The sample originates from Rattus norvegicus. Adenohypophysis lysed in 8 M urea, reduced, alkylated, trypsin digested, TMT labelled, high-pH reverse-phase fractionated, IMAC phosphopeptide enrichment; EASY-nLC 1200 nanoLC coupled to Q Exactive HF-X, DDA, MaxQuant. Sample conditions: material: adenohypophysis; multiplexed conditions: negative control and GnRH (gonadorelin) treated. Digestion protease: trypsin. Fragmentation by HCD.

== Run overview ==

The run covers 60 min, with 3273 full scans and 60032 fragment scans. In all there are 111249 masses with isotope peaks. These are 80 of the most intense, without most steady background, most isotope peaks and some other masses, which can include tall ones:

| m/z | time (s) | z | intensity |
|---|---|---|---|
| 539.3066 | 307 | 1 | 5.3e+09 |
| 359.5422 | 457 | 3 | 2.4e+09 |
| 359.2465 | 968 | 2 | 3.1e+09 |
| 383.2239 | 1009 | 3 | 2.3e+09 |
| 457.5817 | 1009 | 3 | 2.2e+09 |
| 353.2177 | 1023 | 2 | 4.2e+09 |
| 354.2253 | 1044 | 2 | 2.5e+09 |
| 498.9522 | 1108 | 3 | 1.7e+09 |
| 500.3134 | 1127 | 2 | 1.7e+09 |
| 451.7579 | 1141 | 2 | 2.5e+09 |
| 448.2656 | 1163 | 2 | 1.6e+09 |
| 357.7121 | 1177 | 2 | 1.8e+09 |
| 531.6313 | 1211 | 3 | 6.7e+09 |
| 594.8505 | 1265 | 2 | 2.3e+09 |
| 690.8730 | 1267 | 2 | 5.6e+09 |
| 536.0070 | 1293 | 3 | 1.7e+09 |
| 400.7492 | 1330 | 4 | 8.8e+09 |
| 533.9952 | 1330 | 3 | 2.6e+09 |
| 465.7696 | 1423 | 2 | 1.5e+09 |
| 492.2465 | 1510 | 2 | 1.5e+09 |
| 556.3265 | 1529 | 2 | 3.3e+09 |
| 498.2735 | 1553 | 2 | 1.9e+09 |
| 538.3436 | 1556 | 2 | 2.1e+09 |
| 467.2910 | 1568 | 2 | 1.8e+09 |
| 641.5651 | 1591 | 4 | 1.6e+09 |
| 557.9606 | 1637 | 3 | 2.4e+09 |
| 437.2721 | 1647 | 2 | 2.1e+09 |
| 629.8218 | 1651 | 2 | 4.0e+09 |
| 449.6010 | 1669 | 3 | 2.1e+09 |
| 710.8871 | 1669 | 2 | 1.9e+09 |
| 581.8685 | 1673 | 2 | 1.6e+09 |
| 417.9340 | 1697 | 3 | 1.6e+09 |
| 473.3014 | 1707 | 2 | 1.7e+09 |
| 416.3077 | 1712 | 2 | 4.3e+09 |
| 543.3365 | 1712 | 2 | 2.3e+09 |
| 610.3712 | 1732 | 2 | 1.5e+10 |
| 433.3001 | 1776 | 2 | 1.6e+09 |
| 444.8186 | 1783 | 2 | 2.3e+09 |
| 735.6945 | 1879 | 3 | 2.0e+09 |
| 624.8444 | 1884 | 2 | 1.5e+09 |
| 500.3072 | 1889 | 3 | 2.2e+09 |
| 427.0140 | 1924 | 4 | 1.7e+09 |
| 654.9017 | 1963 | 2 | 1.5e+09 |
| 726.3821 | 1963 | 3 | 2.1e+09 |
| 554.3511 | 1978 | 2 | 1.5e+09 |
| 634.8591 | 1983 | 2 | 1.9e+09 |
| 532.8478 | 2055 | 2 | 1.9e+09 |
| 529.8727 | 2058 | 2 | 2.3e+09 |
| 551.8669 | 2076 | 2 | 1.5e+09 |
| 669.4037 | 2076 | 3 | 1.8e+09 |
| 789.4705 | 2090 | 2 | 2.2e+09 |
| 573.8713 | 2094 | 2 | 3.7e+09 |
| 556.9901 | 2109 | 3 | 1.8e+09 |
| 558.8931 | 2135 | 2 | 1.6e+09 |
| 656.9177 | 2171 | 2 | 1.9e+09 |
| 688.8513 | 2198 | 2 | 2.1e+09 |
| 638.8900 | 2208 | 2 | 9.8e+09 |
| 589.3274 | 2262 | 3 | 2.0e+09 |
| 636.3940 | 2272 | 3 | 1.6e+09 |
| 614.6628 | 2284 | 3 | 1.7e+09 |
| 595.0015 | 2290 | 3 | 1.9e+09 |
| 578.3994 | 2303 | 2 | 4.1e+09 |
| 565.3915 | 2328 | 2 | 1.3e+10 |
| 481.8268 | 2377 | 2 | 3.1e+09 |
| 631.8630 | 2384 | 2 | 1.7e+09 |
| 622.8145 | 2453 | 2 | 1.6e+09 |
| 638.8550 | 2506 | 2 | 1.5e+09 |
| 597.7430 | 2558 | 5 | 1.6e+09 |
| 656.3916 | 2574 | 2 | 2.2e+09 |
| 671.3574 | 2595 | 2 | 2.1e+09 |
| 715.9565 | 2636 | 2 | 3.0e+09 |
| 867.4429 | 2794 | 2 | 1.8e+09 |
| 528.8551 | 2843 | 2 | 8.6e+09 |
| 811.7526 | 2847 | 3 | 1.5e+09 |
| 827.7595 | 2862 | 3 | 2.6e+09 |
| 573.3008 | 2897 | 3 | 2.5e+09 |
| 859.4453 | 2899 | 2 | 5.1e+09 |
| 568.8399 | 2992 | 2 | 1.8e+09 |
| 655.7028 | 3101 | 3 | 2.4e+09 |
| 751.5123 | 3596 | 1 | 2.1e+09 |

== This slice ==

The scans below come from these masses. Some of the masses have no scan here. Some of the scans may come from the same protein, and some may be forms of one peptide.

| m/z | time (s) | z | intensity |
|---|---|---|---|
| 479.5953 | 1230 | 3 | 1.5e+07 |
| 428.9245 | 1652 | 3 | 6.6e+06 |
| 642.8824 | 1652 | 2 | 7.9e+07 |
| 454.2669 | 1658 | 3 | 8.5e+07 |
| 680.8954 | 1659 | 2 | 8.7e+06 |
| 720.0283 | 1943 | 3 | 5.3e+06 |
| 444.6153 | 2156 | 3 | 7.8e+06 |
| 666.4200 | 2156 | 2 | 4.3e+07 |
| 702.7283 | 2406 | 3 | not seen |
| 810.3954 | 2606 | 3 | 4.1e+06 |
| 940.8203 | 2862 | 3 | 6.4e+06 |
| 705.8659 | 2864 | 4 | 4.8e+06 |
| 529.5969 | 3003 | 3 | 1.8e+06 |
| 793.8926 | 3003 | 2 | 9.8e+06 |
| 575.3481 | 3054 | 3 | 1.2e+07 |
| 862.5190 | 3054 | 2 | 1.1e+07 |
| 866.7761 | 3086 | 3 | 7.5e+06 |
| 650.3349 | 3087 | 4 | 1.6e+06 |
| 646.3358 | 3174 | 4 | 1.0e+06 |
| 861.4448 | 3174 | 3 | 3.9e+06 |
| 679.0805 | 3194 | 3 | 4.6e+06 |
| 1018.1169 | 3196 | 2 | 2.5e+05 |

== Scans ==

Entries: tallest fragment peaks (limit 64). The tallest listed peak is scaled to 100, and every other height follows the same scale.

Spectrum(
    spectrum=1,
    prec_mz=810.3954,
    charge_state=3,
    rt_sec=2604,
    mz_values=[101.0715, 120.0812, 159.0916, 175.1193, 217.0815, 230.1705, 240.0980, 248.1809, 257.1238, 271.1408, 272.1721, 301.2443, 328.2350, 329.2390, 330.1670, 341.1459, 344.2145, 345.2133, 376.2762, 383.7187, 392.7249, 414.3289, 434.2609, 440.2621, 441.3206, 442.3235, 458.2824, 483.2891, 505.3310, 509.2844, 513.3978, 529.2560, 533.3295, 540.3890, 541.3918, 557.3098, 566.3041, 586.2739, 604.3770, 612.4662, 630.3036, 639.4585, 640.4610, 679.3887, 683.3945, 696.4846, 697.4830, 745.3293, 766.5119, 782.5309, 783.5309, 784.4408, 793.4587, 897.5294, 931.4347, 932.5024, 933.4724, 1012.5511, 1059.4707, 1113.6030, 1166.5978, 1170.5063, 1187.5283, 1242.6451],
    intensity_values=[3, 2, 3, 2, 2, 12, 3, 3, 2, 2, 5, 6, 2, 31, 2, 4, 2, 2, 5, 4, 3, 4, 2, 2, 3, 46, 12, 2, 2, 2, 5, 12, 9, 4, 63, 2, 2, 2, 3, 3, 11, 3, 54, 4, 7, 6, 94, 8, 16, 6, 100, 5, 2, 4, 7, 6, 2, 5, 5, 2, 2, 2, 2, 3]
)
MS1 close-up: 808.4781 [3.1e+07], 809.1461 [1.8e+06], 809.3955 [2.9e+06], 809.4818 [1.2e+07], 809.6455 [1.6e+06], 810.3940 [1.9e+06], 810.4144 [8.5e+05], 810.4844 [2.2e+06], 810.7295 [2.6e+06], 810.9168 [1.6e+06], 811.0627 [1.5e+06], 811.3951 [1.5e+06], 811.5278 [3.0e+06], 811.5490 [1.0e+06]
Best candidate: (tmt)-LDPQTLDTEQQWDTPC(cam)PR, 0.90
From: Olfactomedin-like protein 3 (Olfml3, B0BNI5)
Fragment ions: 175.1193 is y1; 272.1721 is y2; 529.2560 is y4; 630.3036 is y5; 745.3293 is y6; 1059.4707 is y8; 1187.5283 is y9; 458.2824 is b2; 683.3945 is b4; 784.4408 is b5; 897.5294 is b6; 1012.5511 is b7; 1113.6030 is b8; 1242.6451 is b9; 1170.5063 is y9-NH3; 101.0715 is Imm-Q; 159.0916 is Imm-W; 230.1705 is whole tag

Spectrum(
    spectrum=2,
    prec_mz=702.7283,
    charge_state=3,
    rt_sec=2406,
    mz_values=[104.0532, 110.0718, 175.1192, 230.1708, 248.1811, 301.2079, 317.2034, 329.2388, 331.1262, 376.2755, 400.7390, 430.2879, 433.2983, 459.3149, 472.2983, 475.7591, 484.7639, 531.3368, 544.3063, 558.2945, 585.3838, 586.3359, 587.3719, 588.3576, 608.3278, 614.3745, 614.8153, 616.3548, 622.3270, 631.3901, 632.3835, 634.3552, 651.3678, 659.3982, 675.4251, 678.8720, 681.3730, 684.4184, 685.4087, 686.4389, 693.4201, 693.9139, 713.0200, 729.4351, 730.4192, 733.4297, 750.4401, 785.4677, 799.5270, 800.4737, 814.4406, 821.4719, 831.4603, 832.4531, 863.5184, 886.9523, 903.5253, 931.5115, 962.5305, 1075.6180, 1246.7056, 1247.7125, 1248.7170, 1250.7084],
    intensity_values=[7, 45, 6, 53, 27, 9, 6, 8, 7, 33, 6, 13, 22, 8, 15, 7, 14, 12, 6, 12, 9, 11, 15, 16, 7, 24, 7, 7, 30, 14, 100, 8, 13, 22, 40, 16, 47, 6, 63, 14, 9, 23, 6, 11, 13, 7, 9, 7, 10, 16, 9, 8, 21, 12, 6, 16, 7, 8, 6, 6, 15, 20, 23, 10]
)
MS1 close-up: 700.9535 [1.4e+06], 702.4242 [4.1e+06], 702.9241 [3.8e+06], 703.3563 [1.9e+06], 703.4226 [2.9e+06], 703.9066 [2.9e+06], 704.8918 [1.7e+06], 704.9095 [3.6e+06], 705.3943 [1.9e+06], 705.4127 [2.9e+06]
Best candidate: (tmt)-C(cam)AIGVTHFQLVQM(ox)K(tmt), 0.99
From: Golgi apparatus protein 1 (Glg1, Q62638)
Fragment ions: 376.2755 is y1; 651.3678 is y3; 750.4401 is y4; 863.5184 is y5; 730.4192 is b5; 831.4603 is b6; 484.7639 is b7++; 558.2945 is b8++; 622.3270 is b9++; 678.8720 is b10++; 459.3149 is y2-CH4SO; 587.3719 is y3-CH4SO; 634.3552 is y3-NH3; 686.4389 is y4-CH4SO; 799.5270 is y5-CH4SO; 475.7591 is b7-H2O++; 104.0532 is Imm-M; 110.0718 is Imm-H; 230.1708 is whole tag

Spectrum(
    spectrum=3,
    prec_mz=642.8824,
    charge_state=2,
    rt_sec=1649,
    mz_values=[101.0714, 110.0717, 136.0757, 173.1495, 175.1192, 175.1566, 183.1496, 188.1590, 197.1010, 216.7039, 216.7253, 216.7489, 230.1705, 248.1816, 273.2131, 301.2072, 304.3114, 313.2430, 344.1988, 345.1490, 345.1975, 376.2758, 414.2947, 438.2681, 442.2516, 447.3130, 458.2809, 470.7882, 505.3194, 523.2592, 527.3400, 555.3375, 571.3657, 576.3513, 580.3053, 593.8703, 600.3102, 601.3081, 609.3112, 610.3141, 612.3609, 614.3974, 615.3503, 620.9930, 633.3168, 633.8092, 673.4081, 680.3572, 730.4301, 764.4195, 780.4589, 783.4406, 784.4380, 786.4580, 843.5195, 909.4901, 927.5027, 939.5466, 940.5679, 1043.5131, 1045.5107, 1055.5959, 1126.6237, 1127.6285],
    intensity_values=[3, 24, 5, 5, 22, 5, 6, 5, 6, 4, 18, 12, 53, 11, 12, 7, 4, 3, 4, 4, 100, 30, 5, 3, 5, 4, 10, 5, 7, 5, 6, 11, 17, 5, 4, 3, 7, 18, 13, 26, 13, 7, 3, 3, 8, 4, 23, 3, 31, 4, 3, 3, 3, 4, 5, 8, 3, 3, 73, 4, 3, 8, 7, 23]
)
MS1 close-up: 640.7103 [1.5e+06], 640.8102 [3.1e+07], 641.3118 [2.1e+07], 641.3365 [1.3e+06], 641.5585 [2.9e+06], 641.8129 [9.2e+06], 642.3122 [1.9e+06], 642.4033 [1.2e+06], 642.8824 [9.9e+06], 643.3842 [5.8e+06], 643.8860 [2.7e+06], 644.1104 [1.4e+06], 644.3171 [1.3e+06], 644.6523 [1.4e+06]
Best candidate: (tmt)-DPLGPAEK(tmt), 0.99
From: Olfactomedin-like protein 3 (Olfml3, B0BNI5)
Fragment ions: 376.2758 is y1; 505.3194 is y2; 576.3513 is y3; 673.4081 is y4; 730.4301 is y5; 843.5195 is y6; 940.5679 is y7; 470.7882 is y7++; 345.1975 is b1; 442.2516 is b2; 555.3375 is b3; 612.3609 is b4; 909.4901 is b7; 527.3400 is a3; 230.1705 is whole tag

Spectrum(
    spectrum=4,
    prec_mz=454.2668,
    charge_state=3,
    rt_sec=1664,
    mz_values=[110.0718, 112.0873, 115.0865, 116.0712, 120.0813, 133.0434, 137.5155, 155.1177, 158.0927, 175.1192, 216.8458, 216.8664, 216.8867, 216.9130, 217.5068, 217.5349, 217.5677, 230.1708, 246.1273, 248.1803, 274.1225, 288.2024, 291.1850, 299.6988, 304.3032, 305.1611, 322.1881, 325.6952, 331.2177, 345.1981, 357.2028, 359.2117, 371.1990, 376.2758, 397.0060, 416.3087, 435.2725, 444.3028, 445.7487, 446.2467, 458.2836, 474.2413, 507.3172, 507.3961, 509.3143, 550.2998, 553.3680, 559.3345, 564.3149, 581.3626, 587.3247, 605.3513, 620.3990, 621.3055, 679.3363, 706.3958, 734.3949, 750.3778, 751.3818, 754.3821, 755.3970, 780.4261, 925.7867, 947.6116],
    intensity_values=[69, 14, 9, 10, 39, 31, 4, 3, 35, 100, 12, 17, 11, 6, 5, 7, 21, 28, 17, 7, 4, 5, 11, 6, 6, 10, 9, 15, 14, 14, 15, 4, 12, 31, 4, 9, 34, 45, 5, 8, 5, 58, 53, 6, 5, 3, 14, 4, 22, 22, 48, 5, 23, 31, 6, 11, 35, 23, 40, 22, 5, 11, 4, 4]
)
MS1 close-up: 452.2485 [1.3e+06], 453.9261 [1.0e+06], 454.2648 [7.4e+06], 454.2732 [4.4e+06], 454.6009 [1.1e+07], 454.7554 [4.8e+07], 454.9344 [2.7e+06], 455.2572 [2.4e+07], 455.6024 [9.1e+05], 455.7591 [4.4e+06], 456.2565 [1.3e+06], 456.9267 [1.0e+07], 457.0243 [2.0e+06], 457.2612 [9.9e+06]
Best candidate: (tmt)-TLHC(cam)LMK(tmt), 0.99
From: Golgi apparatus protein 1 (Glg1, Q62638)
Fragment ions: 376.2758 is y1; 507.3172 is y2; 620.3990 is y3; 780.4261 is y4; 331.2177 is b1; 444.3028 is b2; 581.3626 is b3; 291.1850 is b3++; 371.1990 is b4++; 416.3087 is a2; 553.3680 is a3; 110.0718 is Imm-H; 133.0434 is Imm-C(cam); 230.1708 is whole tag

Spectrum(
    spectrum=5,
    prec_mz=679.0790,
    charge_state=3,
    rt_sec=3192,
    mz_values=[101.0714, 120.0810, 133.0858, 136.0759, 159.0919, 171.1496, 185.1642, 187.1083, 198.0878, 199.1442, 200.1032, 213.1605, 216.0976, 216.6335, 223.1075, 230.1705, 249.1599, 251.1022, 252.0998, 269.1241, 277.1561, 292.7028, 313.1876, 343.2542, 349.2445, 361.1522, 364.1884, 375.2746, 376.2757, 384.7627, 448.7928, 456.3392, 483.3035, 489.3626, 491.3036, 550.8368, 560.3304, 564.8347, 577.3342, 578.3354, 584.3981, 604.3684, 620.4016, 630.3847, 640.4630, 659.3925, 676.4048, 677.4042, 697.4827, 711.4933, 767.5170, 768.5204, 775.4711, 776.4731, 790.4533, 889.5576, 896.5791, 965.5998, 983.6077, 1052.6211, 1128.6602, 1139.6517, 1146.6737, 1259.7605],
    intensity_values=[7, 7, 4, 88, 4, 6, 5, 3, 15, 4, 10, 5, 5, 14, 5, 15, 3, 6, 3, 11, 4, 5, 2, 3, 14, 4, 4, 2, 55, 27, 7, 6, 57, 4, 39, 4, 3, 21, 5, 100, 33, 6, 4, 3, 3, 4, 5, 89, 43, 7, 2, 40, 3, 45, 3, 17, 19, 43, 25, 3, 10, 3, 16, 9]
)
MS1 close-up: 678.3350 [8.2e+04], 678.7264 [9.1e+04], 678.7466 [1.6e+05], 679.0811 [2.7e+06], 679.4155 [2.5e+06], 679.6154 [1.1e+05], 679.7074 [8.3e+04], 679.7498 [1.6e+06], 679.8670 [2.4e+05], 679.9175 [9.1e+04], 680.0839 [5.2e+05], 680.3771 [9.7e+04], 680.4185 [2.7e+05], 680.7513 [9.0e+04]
Best candidate: (tmt)-ILQIAQSYLVVSDK(tmt), 0.99
From: Tubulin-specific chaperone D (rCG_35584, A6HLP7)
Fragment ions: 376.2757 is y1; 491.3036 is y2; 578.3354 is y3; 677.4042 is y4; 776.4731 is y5; 889.5576 is y6; 1052.6211 is y7; 1139.6517 is y8; 790.4533 is y12++; 343.2542 is b1; 456.3392 is b2; 584.3981 is b3; 697.4827 is b4; 768.5204 is b5; 896.5791 is b6; 983.6077 is b7; 1146.6737 is b8; 1259.7605 is b9; 560.3304 is y3-H2O; 659.3925 is y4-H2O; 965.5998 is b7-H2O; 1128.6602 is b8-H2O; 171.1496 is int. VV-CO; 185.1642 is int. LV-CO; 187.1083 is int. VS; 198.0878 is int. QS-H2O; 199.1442 is int. VV; 200.1032 is int. AQ; 213.1605 is int. LV; 216.0976 is int. QS; 223.1075 is int. SY-CO; 249.1599 is int. YL-CO; 251.1022 is int. SY; 277.1561 is int. YL; 313.1876 is int. QIA; 364.1884 is int. SYL; 101.0714 is Imm-Q; 136.0759 is Imm-Y; 230.1705 is whole tag

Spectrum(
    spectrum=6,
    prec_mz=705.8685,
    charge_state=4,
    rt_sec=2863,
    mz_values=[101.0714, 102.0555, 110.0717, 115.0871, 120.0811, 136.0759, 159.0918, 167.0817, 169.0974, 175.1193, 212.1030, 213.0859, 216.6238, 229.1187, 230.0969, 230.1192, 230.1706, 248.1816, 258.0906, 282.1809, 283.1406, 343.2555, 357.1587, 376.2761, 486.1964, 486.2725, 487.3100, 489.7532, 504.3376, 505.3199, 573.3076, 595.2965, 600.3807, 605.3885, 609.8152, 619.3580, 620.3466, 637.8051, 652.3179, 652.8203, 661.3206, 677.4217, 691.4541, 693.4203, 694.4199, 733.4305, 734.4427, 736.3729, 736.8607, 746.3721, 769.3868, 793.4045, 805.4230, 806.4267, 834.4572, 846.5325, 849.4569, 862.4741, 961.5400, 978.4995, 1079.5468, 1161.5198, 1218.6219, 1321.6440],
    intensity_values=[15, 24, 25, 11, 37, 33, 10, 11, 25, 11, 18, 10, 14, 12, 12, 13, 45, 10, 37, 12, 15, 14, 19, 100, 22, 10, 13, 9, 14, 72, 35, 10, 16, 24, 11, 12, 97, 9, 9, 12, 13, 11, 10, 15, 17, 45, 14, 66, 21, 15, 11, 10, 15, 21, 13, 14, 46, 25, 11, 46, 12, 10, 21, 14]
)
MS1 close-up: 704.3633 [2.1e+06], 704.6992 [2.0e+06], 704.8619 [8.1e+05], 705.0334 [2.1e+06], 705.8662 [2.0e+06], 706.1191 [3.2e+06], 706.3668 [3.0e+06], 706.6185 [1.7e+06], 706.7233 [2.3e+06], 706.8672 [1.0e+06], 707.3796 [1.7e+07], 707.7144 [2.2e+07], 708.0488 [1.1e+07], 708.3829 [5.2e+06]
Best candidate: (tmt)-EVDYLETQNPALPC(cam)VELDEK(tmt), 0.99
From: Olfactomedin-like protein 3 (Olfml3, B0BNI5)
Fragment ions: 376.2761 is y1; 505.3199 is y2; 620.3466 is y3; 733.4305 is y4; 862.4741 is y5; 961.5400 is y6; 1218.6219 is y8; 609.8152 is y8++; 573.3076 is b3; 736.3729 is b4; 849.4569 is b5; 978.4995 is b6; 1079.5468 is b7; 1321.6440 is b9; 487.3100 is y2-H2O; 169.0974 is int. PA; 212.1030 is int. NP; 229.1187 is int. VE; 230.0969 is int. PC(cam)-CO; 258.0906 is int. PC(cam); 282.1809 is int. PAL; 283.1406 is int. NPA; 357.1587 is int. PC(cam)V; 101.0714 is Imm-Q; 102.0555 is Imm-E; 136.0759 is Imm-Y; 230.1706 is whole tag

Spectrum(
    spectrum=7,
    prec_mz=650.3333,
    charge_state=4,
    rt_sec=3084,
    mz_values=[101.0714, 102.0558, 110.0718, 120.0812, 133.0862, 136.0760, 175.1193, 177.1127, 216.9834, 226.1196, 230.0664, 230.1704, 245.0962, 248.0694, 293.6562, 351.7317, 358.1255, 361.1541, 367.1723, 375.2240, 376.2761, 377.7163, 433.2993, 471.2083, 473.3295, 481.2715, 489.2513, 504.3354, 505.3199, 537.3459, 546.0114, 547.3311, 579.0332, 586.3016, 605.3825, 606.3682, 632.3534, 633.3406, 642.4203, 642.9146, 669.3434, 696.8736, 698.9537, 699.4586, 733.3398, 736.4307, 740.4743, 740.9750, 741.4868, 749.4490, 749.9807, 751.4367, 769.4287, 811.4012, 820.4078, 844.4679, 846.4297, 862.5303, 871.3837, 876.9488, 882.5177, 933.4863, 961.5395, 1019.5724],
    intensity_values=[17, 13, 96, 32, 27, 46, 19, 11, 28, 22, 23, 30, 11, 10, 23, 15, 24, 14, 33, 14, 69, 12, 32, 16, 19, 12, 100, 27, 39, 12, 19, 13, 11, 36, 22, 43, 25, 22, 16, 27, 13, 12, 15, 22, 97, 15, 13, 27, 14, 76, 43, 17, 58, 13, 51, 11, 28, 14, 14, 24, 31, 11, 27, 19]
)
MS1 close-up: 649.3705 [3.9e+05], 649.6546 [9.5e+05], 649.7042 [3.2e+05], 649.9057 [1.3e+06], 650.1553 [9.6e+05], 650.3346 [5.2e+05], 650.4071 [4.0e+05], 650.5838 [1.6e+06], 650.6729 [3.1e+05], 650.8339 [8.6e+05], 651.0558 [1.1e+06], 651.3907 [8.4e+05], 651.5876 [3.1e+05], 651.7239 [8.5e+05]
Best candidate: (tmt)-SGDPM(ox)ILSC(cam)LMEHLYTEK(tmt), 0.99
From: Golgi apparatus protein 1 (Glg1, Q62638)
Fragment ions: 376.2761 is y1; 505.3199 is y2; 606.3682 is y3; 769.4287 is y4; 882.5177 is y5; 1019.5724 is y6; 696.8736 is y9++; 820.4078 is y11++; 876.9488 is y12++; 933.4863 is y13++; 489.2513 is b3; 586.3016 is b4; 733.3398 is b5; 846.4297 is b6; 811.4012 is y11-H2O++; 669.3434 is b5-CH4SO; 245.0962 is int. PM(ox); 248.0694 is int. SC(cam); 361.1541 is int. LSC(cam); 102.0558 is Imm-E; 110.0718 is Imm-H; 136.0760 is Imm-Y; 230.1704 is whole tag

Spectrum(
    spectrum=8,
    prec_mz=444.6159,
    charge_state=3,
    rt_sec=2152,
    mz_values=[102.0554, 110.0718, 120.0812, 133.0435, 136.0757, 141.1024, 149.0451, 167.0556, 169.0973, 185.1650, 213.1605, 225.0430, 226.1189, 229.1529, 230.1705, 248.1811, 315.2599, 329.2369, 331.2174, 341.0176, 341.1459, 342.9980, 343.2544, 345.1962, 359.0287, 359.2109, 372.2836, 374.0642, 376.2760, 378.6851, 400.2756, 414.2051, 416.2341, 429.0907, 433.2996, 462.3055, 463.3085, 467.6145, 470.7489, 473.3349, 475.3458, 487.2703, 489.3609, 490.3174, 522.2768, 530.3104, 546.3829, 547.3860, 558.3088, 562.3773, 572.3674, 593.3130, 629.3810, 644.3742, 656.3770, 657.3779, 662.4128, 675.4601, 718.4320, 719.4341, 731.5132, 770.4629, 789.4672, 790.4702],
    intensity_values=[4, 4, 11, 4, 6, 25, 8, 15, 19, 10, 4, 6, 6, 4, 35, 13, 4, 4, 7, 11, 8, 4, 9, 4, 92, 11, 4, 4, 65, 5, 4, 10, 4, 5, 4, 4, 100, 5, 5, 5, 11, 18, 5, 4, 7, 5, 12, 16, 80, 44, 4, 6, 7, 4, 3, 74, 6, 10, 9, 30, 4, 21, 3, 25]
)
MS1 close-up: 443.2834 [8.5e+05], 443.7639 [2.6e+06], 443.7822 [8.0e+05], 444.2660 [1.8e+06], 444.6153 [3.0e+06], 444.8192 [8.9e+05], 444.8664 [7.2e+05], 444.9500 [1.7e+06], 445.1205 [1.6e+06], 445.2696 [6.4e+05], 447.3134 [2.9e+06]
Best candidate: (tmt)-DAAAVLVSK(tmt), 0.99
From: Tubulin-specific chaperone D (rCG_35584, A6HLP7)
Fragment ions: 376.2760 is y1; 463.3085 is y2; 562.3773 is y3; 675.4601 is y4; 345.1962 is b1; 416.2341 is b2; 487.2703 is b3; 558.3088 is b4; 657.3779 is b5; 770.4629 is b6; 530.3104 is a4; 629.3810 is a5; 185.1650 is int. VL-CO; 213.1605 is int. VL; 230.1705 is whole tag

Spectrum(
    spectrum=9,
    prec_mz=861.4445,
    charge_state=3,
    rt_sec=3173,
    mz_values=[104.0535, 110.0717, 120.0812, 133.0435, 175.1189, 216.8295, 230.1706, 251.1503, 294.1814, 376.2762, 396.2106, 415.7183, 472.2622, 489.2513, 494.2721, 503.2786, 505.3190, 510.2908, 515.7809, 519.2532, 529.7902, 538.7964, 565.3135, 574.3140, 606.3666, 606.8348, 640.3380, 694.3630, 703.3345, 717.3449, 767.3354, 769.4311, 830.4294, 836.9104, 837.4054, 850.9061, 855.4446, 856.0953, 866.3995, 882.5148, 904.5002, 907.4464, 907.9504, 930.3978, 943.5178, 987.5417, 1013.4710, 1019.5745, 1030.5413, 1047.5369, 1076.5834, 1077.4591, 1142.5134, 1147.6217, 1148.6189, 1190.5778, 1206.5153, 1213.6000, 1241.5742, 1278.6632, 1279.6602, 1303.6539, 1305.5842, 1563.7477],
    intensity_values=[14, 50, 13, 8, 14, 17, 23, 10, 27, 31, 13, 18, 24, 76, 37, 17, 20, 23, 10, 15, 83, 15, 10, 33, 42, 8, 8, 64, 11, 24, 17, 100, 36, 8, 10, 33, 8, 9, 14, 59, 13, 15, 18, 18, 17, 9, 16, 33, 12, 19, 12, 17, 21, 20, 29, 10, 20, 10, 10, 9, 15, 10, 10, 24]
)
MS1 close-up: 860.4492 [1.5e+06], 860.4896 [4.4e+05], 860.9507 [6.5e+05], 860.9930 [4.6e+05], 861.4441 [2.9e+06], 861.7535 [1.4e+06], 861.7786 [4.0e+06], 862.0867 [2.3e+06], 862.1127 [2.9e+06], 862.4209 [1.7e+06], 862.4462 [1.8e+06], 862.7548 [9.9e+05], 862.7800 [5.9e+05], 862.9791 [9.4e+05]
Compared with scan 7, the neutral mass is about 15.99 Da lighter. The peaks in common include that scan's b3, y1, y2, y3, y4, y5 and y6. Moved by the same mass: scan 7's b5 to 717.3449, b6 to 830.4294.
Best candidate: (tmt)-SGDPMILSC(cam)LMEHLYTEK(tmt), 0.99
From: Golgi apparatus protein 1 (Glg1, Q62638)
Fragment ions: 376.2762 is y1; 505.3190 is y2; 606.3666 is y3; 769.4311 is y4; 882.5148 is y5; 1019.5745 is y6; 510.2908 is y6++; 1148.6189 is y7; 1279.6602 is y8; 640.3380 is y8++; 1047.5369 is y15++; 489.2513 is b3; 717.3449 is b5; 830.4294 is b6; 943.5178 is b7; 1030.5413 is b8; 1190.5778 is b9; 1303.6539 is b10; 1563.7477 is b12; 850.9061 is b13++; 907.4464 is b14++; 855.4446 is precursor-H2O+++; 251.1503 is int. HL; 104.0535 is Imm-M; 110.0717 is Imm-H; 133.0435 is Imm-C(cam); 230.1706 is whole tag; 907.9504 is b14++ iso1

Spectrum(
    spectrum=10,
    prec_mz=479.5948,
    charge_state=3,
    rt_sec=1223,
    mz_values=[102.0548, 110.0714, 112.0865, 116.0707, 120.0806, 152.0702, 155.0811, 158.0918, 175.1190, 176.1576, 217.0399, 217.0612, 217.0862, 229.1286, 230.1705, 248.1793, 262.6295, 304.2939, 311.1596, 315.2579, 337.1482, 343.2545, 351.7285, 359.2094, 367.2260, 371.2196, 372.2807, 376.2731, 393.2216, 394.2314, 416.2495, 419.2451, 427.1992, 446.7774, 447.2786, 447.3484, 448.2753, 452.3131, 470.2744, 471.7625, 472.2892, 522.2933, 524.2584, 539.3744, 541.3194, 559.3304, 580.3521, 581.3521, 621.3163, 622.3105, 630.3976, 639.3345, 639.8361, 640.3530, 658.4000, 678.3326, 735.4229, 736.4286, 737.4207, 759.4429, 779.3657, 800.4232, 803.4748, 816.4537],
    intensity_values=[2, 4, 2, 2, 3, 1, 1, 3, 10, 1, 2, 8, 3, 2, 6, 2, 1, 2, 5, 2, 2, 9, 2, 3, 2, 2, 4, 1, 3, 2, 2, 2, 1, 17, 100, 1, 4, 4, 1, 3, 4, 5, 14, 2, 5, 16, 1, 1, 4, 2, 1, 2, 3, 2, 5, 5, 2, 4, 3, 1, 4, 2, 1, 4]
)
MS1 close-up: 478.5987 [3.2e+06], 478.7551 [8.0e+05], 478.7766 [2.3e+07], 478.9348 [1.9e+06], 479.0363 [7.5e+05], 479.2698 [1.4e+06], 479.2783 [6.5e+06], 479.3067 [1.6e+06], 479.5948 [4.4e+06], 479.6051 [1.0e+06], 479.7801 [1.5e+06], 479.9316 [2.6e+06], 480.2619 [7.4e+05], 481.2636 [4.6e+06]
Best candidate: (tmt)-EISVTGPPHDR, 0.99
From: Interferon-induced, double-stranded RNA-activated protein kinase (Eif2ak2, Q63184)
Fragment ions: 175.1190 is y1; 427.1992 is y3; 524.2584 is y4; 262.6295 is y4++; 621.3163 is y5; 311.1596 is y5++; 678.3326 is y6; 779.3657 is y7; 359.2094 is b1; 472.2892 is b2; 559.3304 is b3; 658.4000 is b4; 759.4429 is b5; 816.4537 is b6; 158.0918 is y1-NH3; 541.3194 is b3-H2O; 630.3976 is a4; 102.0548 is Imm-E; 110.0714 is Imm-H; 112.0865 is Imm-R-NH3; 230.1705 is whole tag

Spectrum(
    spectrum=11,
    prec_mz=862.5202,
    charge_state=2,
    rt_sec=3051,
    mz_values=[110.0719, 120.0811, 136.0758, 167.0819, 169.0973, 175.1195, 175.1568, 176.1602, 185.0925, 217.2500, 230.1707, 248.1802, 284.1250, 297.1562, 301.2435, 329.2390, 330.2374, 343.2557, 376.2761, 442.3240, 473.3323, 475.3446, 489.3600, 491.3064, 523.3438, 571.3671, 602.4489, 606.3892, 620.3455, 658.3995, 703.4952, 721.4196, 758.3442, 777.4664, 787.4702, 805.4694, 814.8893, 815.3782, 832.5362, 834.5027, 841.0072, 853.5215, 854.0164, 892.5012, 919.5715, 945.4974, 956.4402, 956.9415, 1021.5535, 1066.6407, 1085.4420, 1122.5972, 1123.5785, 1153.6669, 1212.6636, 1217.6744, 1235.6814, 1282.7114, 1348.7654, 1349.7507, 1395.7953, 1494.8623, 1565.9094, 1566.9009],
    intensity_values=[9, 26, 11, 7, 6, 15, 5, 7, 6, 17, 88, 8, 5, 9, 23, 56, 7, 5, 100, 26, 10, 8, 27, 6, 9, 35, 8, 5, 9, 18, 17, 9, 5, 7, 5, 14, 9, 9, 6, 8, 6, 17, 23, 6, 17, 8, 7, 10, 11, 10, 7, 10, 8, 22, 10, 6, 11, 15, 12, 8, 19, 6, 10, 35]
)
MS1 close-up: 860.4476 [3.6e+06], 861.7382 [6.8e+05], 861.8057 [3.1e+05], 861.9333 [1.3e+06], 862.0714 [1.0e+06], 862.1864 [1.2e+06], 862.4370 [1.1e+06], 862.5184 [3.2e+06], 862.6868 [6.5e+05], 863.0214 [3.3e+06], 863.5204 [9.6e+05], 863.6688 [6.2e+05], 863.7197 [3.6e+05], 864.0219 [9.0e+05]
Best candidate: (tmt)-VLESFSETLLK(tmt), 0.99
From: Tubulin-specific chaperone D (rCG_35584, A6HLP7)
Fragment ions: 376.2761 is y1; 489.3600 is y2; 602.4489 is y3; 703.4952 is y4; 832.5362 is y5; 919.5715 is y6; 1066.6407 is y7; 1153.6669 is y8; 1282.7114 is y9; 1395.7953 is y10; 329.2390 is b1; 442.3240 is b2; 571.3671 is b3; 658.3995 is b4; 805.4694 is b5; 892.5012 is b6; 1021.5535 is b7; 1122.5972 is b8; 1235.6814 is b9; 1348.7654 is b10; 1217.6744 is b9-H2O; 301.2435 is a1; 853.5215 is precursor-H2O++; 854.0164 is precursor-NH3++; 120.0811 is Imm-F; 230.1707 is whole tag

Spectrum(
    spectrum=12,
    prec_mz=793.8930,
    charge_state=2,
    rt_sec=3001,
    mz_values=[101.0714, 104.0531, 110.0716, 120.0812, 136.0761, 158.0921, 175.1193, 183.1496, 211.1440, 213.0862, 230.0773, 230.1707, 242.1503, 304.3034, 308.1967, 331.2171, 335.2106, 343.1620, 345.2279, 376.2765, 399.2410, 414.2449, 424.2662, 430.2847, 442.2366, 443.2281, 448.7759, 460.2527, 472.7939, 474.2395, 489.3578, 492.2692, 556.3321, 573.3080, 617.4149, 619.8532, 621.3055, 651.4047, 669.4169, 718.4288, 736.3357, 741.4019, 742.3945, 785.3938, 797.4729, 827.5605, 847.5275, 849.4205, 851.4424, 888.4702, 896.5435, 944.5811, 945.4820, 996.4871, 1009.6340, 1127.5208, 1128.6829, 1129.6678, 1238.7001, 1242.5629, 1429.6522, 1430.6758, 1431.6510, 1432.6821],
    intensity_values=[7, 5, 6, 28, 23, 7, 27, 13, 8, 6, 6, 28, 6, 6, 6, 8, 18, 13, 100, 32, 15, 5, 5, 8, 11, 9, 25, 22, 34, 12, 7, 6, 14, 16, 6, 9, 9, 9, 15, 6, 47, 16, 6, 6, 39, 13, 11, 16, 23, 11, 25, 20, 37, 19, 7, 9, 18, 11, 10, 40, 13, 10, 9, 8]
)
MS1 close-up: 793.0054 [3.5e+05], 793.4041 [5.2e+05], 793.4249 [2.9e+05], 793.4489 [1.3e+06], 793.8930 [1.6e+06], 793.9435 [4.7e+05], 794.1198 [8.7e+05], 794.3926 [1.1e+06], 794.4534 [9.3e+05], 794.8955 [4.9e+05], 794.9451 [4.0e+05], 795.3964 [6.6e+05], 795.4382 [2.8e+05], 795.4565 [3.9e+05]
Best candidate: (tmt)-DFEDIFMN(deam)GLR, 0.99
From: Interferon-induced, double-stranded RNA-activated protein kinase (Eif2ak2, Q63184)
Fragment ions: 175.1193 is y1; 345.2279 is y3; 460.2527 is y4; 851.4424 is y7; 492.2692 is b2; 621.3055 is b3; 736.3357 is b4; 849.4205 is b5; 996.4871 is b6; 1127.5208 is b7; 1242.5629 is b8; 158.0921 is y1-NH3; 443.2281 is y4-NH3; 104.0531 is Imm-M; 120.0812 is Imm-F; 230.1707 is whole tag

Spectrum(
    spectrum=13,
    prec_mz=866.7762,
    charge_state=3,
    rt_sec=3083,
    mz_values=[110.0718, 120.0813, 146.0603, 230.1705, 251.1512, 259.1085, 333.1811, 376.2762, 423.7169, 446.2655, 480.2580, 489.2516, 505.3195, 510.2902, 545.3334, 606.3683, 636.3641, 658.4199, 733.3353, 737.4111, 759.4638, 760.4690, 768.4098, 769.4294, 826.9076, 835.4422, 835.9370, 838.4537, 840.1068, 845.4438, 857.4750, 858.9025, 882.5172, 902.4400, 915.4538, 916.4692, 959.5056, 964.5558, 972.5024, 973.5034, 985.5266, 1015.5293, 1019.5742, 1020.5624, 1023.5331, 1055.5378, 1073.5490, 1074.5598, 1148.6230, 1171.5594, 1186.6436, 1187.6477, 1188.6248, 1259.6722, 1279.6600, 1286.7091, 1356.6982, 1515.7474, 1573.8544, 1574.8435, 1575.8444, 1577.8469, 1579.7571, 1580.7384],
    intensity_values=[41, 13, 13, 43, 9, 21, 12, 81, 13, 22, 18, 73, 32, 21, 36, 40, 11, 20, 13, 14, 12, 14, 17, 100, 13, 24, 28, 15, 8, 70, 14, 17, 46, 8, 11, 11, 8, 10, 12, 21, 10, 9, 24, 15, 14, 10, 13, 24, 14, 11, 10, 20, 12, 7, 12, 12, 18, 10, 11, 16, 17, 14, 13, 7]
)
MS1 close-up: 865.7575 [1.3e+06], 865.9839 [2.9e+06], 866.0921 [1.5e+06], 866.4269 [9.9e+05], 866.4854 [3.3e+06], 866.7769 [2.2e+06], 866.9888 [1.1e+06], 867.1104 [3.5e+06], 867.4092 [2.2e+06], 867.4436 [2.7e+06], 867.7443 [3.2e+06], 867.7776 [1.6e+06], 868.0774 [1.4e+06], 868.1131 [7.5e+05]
The same neutral mass as scan 7, in a different charge state and at about the same time. Shared peaks include that scan's b3, b5, y1, y2, y3, y4, y5 and y6.
Best candidate: (tmt)-SGDPM(ox)ILSC(cam)LMEHLYTEK(tmt), 0.99
From: Golgi apparatus protein 1 (Glg1, Q62638)
Fragment ions: 376.2762 is y1; 505.3195 is y2; 606.3683 is y3; 769.4294 is y4; 882.5172 is y5; 1019.5742 is y6; 510.2902 is y6++; 1148.6230 is y7; 1279.6600 is y8; 1055.5378 is y15++; 489.2516 is b3; 733.3353 is b5; 959.5056 is b7; 1579.7571 is b12; 858.9025 is b13++; 915.4538 is b14++; 1023.5331 is y15-CH4SO++; 1515.7474 is b12-CH4SO; 845.4438 is precursor-CH4SO+++; 251.1512 is int. HL; 110.0718 is Imm-H; 230.1705 is whole tag

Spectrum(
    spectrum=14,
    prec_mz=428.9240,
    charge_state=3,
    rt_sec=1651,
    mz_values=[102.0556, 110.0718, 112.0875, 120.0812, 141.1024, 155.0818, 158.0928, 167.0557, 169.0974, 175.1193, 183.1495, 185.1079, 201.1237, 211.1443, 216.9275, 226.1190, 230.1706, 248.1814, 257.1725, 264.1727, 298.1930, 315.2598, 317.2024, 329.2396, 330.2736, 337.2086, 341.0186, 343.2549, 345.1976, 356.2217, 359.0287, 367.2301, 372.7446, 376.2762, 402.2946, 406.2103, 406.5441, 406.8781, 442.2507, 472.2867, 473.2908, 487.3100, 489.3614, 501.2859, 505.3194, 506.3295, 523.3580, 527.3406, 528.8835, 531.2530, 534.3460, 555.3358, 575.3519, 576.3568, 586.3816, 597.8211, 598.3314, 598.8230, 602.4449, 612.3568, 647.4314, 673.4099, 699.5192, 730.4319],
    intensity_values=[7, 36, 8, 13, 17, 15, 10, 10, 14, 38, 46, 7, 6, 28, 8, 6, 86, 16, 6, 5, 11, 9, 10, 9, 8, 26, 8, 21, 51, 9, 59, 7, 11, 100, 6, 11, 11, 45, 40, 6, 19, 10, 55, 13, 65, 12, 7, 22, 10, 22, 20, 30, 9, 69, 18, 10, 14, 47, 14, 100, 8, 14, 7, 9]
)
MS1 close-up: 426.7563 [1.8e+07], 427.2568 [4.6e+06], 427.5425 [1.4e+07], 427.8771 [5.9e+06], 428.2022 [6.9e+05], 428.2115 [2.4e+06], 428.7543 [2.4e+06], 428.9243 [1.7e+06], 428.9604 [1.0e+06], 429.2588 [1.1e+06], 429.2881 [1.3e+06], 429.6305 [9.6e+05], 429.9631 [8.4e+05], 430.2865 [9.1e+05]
The same neutral mass as scan 3, at another charge and at about the same time. The peaks in common include scan 3's b2, b3, b4, y1, y2, y3, y4 and y5.
Best candidate: (tmt)-DPLGPAEK(tmt), 0.99
From: Olfactomedin-like protein 3 (Olfml3, B0BNI5)
Fragment ions: 376.2762 is y1; 505.3194 is y2; 576.3568 is y3; 673.4099 is y4; 337.2086 is y4++; 730.4319 is y5; 345.1976 is b1; 442.2507 is b2; 555.3358 is b3; 612.3568 is b4; 487.3100 is y2-H2O; 317.2024 is a1; 527.3406 is a3; 226.1190 is int. GPA; 102.0556 is Imm-E; 230.1706 is whole tag

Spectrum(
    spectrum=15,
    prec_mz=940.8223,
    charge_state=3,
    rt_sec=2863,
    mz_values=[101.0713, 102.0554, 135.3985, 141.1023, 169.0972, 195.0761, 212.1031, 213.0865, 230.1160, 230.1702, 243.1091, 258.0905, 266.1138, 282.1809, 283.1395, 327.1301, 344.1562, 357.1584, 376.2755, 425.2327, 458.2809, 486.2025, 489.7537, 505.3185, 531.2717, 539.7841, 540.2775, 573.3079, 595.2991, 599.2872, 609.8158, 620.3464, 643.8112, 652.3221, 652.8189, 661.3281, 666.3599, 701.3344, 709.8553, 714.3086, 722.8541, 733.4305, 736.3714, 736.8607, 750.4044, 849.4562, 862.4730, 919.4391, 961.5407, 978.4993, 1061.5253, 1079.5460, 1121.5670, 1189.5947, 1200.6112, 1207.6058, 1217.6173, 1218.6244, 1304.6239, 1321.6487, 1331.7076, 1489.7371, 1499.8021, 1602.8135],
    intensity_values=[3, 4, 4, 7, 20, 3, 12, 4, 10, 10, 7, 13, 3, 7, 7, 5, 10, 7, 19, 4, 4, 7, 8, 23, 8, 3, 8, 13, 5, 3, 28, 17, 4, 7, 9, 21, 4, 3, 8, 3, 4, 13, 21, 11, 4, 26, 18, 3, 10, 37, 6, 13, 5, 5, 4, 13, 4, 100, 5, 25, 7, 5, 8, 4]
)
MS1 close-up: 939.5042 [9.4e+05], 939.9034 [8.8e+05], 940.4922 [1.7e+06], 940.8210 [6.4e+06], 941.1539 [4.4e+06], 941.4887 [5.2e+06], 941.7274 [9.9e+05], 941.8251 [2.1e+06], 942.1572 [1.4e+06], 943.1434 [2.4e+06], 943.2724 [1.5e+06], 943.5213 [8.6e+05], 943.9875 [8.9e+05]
Same neutral mass as scan 6, at another charge and at about the same time. Shared peaks include that scan's y1, y2, y3, y4, y5, y6, y8 and y8++.
Best candidate: (tmt)-EVDYLETQNPALPC(cam)VELDEK(tmt), 0.99
From: Olfactomedin-like protein 3 (Olfml3, B0BNI5)
Fragment ions: 376.2755 is y1; 505.3185 is y2; 620.3464 is y3; 733.4305 is y4; 862.4730 is y5; 961.5407 is y6; 1121.5670 is y7; 1218.6244 is y8; 609.8158 is y8++; 1331.7076 is y9; 666.3599 is y9++; 1499.8021 is y11; 750.4044 is y11++; 458.2809 is b2; 573.3079 is b3; 736.3714 is b4; 849.4562 is b5; 978.4993 is b6; 1079.5460 is b7; 1207.6058 is b8; 1321.6487 is b9; 1489.7371 is b11; 1602.8135 is b12; 1200.6112 is y8-H2O; 1189.5947 is b8-H2O; 1304.6239 is b9-NH3; 141.1023 is int. PA-CO; 169.0972 is int. PA; 212.1031 is int. NP; 230.1160 is int. TQ; 243.1091 is int. QN; 258.0905 is int. PC(cam); 282.1809 is int. PAL; 283.1395 is int. NPA; 344.1562 is int. TQN; 357.1584 is int. PC(cam)V; 486.2025 is int. PC(cam)VE; 599.2872 is int. PC(cam)VEL; 714.3086 is int. PC(cam)VELD; 101.0713 is Imm-Q; 102.0554 is Imm-E; 230.1702 is whole tag

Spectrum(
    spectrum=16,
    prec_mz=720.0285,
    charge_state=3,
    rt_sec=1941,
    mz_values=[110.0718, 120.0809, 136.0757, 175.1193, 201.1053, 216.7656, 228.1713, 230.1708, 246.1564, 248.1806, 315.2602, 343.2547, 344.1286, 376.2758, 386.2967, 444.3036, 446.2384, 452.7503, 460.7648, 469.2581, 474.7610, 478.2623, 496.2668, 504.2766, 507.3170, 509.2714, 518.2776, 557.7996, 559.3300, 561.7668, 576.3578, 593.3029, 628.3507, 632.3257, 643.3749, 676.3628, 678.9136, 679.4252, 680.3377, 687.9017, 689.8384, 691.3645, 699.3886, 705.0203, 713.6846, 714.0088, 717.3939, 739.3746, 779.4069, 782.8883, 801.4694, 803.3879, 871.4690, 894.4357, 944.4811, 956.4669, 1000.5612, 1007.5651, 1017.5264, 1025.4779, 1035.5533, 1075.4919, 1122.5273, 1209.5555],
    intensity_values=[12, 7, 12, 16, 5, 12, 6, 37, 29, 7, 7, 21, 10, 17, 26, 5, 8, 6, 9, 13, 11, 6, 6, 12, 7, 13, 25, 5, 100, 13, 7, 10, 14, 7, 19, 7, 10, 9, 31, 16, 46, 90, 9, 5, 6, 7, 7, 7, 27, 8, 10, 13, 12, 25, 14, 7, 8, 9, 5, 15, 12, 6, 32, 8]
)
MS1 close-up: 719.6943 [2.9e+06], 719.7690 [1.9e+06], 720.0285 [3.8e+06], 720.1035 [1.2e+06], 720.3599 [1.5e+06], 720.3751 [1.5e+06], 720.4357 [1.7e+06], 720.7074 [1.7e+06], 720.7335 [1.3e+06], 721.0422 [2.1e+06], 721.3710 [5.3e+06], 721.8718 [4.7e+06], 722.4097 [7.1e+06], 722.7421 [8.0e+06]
Best candidate: (tmt)-RVTC(cam)TTSPMDVSFAEAR selected as M+1, 0.99
From: Tubulin-specific chaperone D (rCG_35584, A6HLP7)
Fragment ions: 175.1193 is y1; 246.1564 is y2; 446.2384 is y4; 593.3029 is y5; 680.3377 is y6; 779.4069 is y7; 894.4357 is y8; 1025.4779 is y9; 1122.5273 is y10; 561.7668 is y10++; 1209.5555 is y11; 474.7610 is b6++; 1035.5533 is b7; 518.2776 is b7++; 632.3257 is b9++; 689.8384 is b10++; 739.3746 is b11++; 782.8883 is b12++; 956.4669 is b15++; 509.2714 is b7-H2O++; 557.7996 is b8-H2O++; 713.6846 is precursor-H2O+++; 344.1286 is int. PMD; 120.0809 is Imm-F; 230.1708 is whole tag

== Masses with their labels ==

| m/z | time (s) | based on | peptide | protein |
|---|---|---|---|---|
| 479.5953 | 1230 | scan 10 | (tmt)-EISVTGPPHDR | Eif2ak2 |
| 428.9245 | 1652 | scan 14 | (tmt)-DPLGPAEK(tmt) | Olfml3 |
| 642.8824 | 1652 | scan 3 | (tmt)-DPLGPAEK(tmt) | Olfml3 |
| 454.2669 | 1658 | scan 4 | (tmt)-TLHC(cam)LMK(tmt) | Glg1 |
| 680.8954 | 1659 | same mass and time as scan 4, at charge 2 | (tmt)-TLHC(cam)LMK(tmt) | Glg1 |
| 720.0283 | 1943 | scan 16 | (tmt)-RVTC(cam)TTSPMDVSFAEAR selected as M+1 | Tubulin-specific chaperone D (A6HLP7) |
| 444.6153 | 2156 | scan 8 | (tmt)-DAAAVLVSK(tmt) | Tubulin-specific chaperone D (A6HLP7) |
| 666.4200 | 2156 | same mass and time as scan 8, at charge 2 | (tmt)-DAAAVLVSK(tmt) | Tubulin-specific chaperone D (A6HLP7) |
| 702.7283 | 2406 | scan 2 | (tmt)-C(cam)AIGVTHFQLVQM(ox)K(tmt) | Glg1 |
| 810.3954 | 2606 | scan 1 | (tmt)-LDPQTLDTEQQWDTPC(cam)PR | Olfml3 |
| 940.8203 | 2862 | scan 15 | (tmt)-EVDYLETQNPALPC(cam)VELDEK(tmt) | Olfml3 |
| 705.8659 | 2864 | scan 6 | (tmt)-EVDYLETQNPALPC(cam)VELDEK(tmt) | Olfml3 |
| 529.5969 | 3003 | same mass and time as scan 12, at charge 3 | (tmt)-DFEDIFMN(deam)GLR | Eif2ak2 |
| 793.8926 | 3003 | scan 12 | (tmt)-DFEDIFMN(deam)GLR | Eif2ak2 |
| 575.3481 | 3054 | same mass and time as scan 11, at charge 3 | (tmt)-VLESFSETLLK(tmt) | Tubulin-specific chaperone D (A6HLP7) |
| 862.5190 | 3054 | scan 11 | (tmt)-VLESFSETLLK(tmt) | Tubulin-specific chaperone D (A6HLP7) |
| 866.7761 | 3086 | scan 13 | (tmt)-SGDPM(ox)ILSC(cam)LMEHLYTEK(tmt) | Glg1 |
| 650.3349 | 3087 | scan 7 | (tmt)-SGDPM(ox)ILSC(cam)LMEHLYTEK(tmt) | Glg1 |
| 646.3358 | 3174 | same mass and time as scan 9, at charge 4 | (tmt)-SGDPMILSC(cam)LMEHLYTEK(tmt) | Glg1 |
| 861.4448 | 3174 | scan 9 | (tmt)-SGDPMILSC(cam)LMEHLYTEK(tmt) | Glg1 |
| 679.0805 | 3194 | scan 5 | (tmt)-ILQIAQSYLVVSDK(tmt) | Tubulin-specific chaperone D (A6HLP7) |
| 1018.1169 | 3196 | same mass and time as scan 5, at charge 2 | (tmt)-ILQIAQSYLVVSDK(tmt) | Tubulin-specific chaperone D (A6HLP7) |

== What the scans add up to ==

- Scans 1, 3, 6, 14 and 15: 3 peptides of Olfactomedin-like protein 3 (Olfml3, B0BNI5). These scans cover residues 93-112, 161-168 and 301-318 of its 406 residues.
- Scans 2, 4, 7, 9 and 13: 3 peptides of Golgi apparatus protein 1 (Glg1, Q62638). These scans cover residues 453-459, 512-529 and 726-739 of its 1171 residues.
- Scans 5, 8, 11 and 16: 4 peptides of Tubulin-specific chaperone D (rCG_35584, A6HLP7). These scans cover residues 189-202, 205-213, 777-793 and 997-1007 of its 1172 residues.
- Scans 10 and 12: 2 peptides of Interferon-induced, double-stranded RNA-activated protein kinase (Eif2ak2, Q63184). These scans cover residues 28-38 and 197-207 of its 513 residues.